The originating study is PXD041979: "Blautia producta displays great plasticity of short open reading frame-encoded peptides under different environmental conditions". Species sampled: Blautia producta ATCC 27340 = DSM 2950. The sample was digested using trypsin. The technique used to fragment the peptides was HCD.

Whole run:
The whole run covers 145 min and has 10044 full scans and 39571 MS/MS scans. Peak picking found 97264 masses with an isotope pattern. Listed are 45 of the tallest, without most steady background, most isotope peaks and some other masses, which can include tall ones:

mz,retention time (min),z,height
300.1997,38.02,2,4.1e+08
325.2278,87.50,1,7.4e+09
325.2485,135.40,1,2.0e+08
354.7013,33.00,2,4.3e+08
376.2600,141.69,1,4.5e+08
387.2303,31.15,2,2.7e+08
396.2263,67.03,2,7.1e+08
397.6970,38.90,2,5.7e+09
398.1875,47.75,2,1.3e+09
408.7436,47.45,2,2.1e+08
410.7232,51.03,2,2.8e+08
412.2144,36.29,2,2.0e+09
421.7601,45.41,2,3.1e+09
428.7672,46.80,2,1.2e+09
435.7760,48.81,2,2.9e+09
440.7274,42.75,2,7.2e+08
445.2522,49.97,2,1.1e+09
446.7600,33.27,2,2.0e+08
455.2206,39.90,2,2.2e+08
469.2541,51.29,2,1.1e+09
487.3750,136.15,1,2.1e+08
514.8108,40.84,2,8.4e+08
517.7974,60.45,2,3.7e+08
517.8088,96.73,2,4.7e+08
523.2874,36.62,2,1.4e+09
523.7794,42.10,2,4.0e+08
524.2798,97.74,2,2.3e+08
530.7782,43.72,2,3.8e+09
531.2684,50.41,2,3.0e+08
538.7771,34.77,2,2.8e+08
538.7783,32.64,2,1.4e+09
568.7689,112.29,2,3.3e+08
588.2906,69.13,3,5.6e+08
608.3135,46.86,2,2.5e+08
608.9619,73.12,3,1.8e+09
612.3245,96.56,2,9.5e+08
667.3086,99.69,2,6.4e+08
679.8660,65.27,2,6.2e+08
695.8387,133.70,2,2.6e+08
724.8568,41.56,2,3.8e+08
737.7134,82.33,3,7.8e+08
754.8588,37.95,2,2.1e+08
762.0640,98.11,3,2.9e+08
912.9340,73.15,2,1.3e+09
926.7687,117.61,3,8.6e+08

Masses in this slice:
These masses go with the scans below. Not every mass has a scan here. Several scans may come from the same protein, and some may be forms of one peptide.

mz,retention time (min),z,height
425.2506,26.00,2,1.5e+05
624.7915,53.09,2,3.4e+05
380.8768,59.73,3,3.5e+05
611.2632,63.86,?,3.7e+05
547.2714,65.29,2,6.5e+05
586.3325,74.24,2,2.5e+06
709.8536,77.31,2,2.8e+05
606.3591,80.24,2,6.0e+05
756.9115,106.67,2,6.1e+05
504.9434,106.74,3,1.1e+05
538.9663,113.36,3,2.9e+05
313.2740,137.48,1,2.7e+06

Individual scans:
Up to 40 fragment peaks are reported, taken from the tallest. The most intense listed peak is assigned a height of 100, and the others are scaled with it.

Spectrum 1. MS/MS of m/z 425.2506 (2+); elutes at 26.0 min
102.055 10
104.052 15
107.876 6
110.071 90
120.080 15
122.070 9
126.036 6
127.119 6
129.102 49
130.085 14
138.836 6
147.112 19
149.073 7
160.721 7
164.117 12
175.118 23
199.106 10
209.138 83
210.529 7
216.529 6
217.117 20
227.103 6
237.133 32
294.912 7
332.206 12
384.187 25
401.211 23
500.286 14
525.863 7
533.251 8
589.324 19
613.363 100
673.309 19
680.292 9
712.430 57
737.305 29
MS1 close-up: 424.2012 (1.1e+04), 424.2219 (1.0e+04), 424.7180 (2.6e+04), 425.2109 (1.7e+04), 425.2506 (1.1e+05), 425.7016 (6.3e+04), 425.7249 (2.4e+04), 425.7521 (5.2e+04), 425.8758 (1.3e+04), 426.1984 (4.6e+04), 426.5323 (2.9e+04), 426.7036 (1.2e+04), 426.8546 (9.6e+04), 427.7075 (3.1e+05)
Candidate: HVLVPER
ID confidence: almost certain, 99%
Other contenders: none found
From: Pyruvate formate-lyase-activating enzyme (pflA, A0ABX6J852)
Matched peaks:
- y1, 175.118
- y3, 401.211
- y5, 613.363
- y6, 712.430
- b2, 237.133
- y3-NH3, 384.187
- b3-H2O, 332.206
- a2, 209.138
- PE-CO internal, 199.106
- PE internal, 227.103
- E immonium, 102.055
- H immonium, 110.071

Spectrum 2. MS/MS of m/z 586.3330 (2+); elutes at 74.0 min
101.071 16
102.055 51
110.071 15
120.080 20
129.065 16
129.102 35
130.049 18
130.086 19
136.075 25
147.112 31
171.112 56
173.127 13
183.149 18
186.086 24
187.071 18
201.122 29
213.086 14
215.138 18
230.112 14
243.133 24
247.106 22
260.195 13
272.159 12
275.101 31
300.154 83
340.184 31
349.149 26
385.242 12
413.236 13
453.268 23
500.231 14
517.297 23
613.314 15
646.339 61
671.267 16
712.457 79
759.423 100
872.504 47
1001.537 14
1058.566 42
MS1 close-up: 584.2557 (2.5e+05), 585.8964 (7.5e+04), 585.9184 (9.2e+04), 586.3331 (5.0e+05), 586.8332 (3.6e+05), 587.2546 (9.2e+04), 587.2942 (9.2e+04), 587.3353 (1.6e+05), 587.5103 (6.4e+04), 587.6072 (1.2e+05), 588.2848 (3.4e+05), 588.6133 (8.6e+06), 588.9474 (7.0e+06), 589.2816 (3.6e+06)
Candidate: LGEILEEQIK
ID confidence: almost certain, 99%
Other contenders: none found
From: 4-hydroxy-tetrahydrodipicolinate synthase (dapA, A0ABX6J7E0)
Matched peaks:
- y1, 147.112
- y2, 260.195
- y4, 517.297
- y5, 646.339
- y6, 759.423
- y7, 872.504
- y8, 1001.537
- y9, 1058.566
- b2, 171.112
- b3, 300.154
- b4, 413.236
- y1-H2O, 129.102
- y1-NH3, 130.086
- a3, 272.159
- a4, 385.242
- GE internal, 187.071
- EI-CO internal, 215.138
- EI internal, 243.133
- LEEQ internal, 500.231
- Q immonium, 101.071
- E immonium, 102.055

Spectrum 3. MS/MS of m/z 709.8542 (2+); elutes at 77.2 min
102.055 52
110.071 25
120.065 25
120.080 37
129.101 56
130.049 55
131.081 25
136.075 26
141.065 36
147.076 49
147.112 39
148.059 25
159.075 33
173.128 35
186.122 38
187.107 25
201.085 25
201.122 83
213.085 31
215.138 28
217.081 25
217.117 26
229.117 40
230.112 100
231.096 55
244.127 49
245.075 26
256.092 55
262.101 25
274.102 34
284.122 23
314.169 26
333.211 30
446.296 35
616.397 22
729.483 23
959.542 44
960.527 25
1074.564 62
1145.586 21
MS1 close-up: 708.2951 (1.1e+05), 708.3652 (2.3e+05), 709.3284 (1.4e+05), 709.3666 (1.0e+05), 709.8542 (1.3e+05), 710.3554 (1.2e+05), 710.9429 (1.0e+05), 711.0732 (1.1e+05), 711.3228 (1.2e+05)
Candidate: GTDADN(deam)DLAVISVK
ID confidence: highly likely, 95%
Other contenders: none found
From: Trypsin-like serine protease (GXM18_22420, A0ABX6JKZ1)
Matched peaks:
- y1, 147.112
- y3, 333.211
- y4, 446.296
- y6, 616.397
- y7, 729.483
- y9, 959.542
- y10, 1074.564
- y11, 1145.586
- b2, 159.075
- b3, 274.102
- y1-H2O, 129.101
- b2-H2O, 141.065
- b3-H2O, 256.092
- a2, 131.081

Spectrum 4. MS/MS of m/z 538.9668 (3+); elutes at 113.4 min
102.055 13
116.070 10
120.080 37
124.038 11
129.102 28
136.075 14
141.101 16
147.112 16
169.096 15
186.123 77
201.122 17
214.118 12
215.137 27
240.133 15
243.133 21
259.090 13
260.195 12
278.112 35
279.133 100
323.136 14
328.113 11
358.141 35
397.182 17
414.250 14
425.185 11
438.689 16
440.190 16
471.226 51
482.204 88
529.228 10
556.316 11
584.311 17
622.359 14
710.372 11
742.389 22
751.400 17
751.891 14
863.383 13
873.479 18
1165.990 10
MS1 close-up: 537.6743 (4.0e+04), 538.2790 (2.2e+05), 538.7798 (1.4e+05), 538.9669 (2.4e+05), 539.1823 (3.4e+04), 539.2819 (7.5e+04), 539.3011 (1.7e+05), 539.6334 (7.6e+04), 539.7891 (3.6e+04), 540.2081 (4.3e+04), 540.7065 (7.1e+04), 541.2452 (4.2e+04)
Candidate: IEELEKELEELLK
ID confidence: highly likely, 90%
Other contenders: none found
From: Cell division protein ZapA (GXM18_01865, A0ABX6J502)
Matched peaks:
- y1, 147.112
- y2, 260.195
- y7, 873.479
- y10++, 622.359
- y12++, 751.400
- b2, 243.133
- b6, 742.389
- y1-H2O, 129.102
- a2, 215.137
- E immonium, 102.055

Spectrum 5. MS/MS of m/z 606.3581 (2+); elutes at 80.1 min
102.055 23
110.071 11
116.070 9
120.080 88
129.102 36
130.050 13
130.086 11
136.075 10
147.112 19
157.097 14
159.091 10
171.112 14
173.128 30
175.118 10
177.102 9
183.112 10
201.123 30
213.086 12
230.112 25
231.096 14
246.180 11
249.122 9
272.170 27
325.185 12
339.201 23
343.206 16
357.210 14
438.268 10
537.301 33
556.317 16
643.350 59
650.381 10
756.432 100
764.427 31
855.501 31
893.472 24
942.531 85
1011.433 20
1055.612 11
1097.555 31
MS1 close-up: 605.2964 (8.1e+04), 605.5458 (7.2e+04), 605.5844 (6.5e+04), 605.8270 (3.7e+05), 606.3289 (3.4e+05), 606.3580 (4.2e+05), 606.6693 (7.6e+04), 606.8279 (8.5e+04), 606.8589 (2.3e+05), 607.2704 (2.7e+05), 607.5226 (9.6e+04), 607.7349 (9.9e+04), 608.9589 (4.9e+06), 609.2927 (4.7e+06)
Candidate: GVISVLSNVAPR
ID confidence: almost certain, 99%
Other contenders: none found
From: 4-hydroxy-tetrahydrodipicolinate synthase (dapA, A0ABX6J7E0)
Matched peaks:
- y1, 175.118
- y2, 272.170
- y3, 343.206
- y5, 556.317
- y6, 643.350
- y7, 756.432
- y8, 855.501
- y9, 942.531
- y10, 1055.612
- b2, 157.097
- b4, 357.210
- b4-H2O, 339.201
- b5-H2O, 438.268
- a2, 129.102
- IS-CO internal, 173.128
- IS-H2O internal, 183.112
- IS internal, 201.123
Probable co-eluting peptide: LGFENIYQVK (2+, m/z 605.83): y1 147.112, b2 171.112, y2 246.180, y4 537.301, y5 650.381, y6 764.427, y7 893.472, y9 1097.555

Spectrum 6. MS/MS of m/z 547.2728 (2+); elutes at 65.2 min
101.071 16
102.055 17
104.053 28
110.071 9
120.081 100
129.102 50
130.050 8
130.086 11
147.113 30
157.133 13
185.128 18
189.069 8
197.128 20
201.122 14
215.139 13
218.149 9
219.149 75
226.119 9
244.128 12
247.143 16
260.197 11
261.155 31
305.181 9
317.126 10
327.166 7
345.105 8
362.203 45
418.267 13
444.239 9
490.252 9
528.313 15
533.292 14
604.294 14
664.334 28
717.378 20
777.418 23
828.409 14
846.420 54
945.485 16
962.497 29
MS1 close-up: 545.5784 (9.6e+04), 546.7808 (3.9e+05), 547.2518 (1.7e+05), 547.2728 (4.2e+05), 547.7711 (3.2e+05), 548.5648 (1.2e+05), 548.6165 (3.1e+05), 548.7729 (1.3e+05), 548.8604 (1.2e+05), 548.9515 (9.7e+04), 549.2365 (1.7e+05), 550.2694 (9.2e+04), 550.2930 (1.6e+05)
Candidate: MGQLMDLSAK
ID confidence: almost certain, 99%
Other contenders: none found
From: Transcriptional regulator (GXM18_08080, A0ABX6J6E8)
Matched peaks:
- y1, 147.113
- y2, 218.149
- y3, 305.181
- y4, 418.267
- y5, 533.292
- y6, 664.334
- y7, 777.418
- y9, 962.497
- b2, 189.069
- b3, 317.126
- y1-H2O, 129.102
- y1-NH3, 130.086
- y2-NH3, 201.122
- y8-H2O++, 444.239
- Q immonium, 101.071
- M immonium, 104.053
Probable co-eluting peptide: FVELNDDLK (2+, m/z 546.78): b2 247.143, y2 260.197, y4 490.252, y5 604.294, y6 717.378, y7 846.420, y8 945.485

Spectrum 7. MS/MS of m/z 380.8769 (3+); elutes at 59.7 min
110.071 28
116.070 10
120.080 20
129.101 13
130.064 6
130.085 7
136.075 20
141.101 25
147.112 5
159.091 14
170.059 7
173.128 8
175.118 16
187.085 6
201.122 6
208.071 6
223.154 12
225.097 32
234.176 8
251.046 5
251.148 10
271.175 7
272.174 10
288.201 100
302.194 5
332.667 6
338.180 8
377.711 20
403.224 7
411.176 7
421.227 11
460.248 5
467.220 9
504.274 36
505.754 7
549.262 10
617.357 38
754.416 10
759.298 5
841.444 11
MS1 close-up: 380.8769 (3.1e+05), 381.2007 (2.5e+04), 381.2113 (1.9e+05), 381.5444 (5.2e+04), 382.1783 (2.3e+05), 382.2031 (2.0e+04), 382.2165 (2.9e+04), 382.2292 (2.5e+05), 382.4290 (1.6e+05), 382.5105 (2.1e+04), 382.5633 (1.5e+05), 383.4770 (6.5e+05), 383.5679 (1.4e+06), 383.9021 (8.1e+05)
Candidate: LWSHITDLR
ID confidence: almost certain, 99%
Other contenders: none found
From: Uncharacterized protein (GXM18_07895, A0ABX6J9B9)
Matched peaks:
- y1, 175.118
- y2, 288.201
- y3, 403.224
- y4, 504.274
- y5, 617.357
- y6, 754.416
- y6++, 377.711
- y7, 841.444
- y7++, 421.227
- y2-NH3, 271.175
- y8-NH3++, 505.754
- a2, 272.174
- HI-CO internal, 223.154
- SH internal, 225.097
- HI internal, 251.148
- SHI internal, 338.180
- WSH internal, 411.176
- HITD internal, 467.220
- H immonium, 110.071
- W immonium, 159.091

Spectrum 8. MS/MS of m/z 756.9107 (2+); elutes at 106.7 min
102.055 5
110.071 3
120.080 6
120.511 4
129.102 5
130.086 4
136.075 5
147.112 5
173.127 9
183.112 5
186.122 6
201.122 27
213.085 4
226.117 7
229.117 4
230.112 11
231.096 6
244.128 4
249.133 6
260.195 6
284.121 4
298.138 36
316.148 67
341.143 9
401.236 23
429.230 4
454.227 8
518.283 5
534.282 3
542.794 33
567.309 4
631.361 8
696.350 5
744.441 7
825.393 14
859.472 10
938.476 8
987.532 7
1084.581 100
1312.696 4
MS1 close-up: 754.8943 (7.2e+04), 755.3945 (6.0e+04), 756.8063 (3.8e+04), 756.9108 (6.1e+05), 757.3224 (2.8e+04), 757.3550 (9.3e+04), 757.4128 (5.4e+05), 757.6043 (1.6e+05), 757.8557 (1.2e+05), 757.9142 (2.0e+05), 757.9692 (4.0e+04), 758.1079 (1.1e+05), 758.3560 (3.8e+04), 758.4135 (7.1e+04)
Candidate: LSDIPQDILEEIK
ID confidence: almost certain, 99%
Other contenders: none found
From: Trypsin-like serine protease (GXM18_22420, A0ABX6JKZ1)
Matched peaks:
- y1, 147.112
- y2, 260.195
- y4, 518.283
- y5, 631.361
- y6, 744.441
- y7, 859.472
- y8, 987.532
- y9, 1084.581
- y9++, 542.794
- y11, 1312.696
- b2, 201.122
- b3, 316.148
- b4, 429.230
- y1-H2O, 129.102
- y1-NH3, 130.086
- y9-NH3++, 534.282
- b2-H2O, 183.112
- b3-H2O, 298.138
- a2, 173.127
- a4, 401.236
- PQ internal, 226.117
- DI internal, 229.117
- PQD internal, 341.143
- DIPQ internal, 454.227
- PQDIL internal, 567.309
- PQDILE internal, 696.350
- E immonium, 102.055

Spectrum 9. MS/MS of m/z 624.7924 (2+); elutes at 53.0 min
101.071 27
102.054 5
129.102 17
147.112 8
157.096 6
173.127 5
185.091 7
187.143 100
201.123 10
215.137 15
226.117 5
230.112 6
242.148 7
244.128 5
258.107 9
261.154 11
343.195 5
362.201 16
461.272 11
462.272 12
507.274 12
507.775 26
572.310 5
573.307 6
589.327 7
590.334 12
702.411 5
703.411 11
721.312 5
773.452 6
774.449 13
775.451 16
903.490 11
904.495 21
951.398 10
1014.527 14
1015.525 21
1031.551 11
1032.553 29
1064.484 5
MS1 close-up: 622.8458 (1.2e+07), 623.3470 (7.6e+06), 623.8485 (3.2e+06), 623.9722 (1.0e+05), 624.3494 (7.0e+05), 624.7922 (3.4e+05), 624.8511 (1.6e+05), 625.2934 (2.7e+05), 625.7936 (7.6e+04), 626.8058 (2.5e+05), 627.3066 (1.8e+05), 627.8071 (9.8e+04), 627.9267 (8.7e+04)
Candidate: SPLTEMEEANK
ID confidence: highly likely, 90%
Other contenders: none found
From: 4-hydroxy-tetrahydrodipicolinate synthase (dapA, A0ABX6J7E0)
Matched peaks:
- y1, 147.112
- y2, 261.154
- y6, 721.312
- y8, 951.398
- y9, 1064.484
- b2, 185.091
- y1-H2O, 129.102
- y2-NH3, 244.128
- a2, 157.096
- E immonium, 102.054

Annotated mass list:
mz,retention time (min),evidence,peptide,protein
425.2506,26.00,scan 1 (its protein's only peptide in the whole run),HVLVPER,pflA (rests on one peptide)
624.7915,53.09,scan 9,SPLTEMEEANK,dapA
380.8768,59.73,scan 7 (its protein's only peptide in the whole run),LWSHITDLR,Uncharacterized protein (A0ABX6J9B9) (rests on one peptide)
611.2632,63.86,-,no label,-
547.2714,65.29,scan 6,MGQLMDLSAK,Transcriptional regulator (A0ABX6J6E8)
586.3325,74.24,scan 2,LGEILEEQIK,dapA
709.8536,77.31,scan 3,GTDADN(deam)DLAVISVK,Trypsin-like serine protease (A0ABX6JKZ1)
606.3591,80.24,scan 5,GVISVLSNVAPR,dapA
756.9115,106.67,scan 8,LSDIPQDILEEIK,Trypsin-like serine protease (A0ABX6JKZ1)
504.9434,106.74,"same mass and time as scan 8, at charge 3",LSDIPQDILEEIK,Trypsin-like serine protease (A0ABX6JKZ1)
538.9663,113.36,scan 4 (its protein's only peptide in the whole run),IEELEKELEELLK,Cell division protein ZapA (A0ABX6J502) (rests on one peptide)
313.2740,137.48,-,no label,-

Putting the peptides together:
- Scans 2, 5 and 9: 3 peptides of 4-hydroxy-tetrahydrodipicolinate synthase (dapA, A0ABX6J7E0). These scans cover residues 26-35, 204-215 and 271-281 of its 296 residues.
- Scans 3 and 8: 2 peptides of Trypsin-like serine protease (GXM18_22420, A0ABX6JKZ1). These scans cover residues 257-283 of its 514 residues.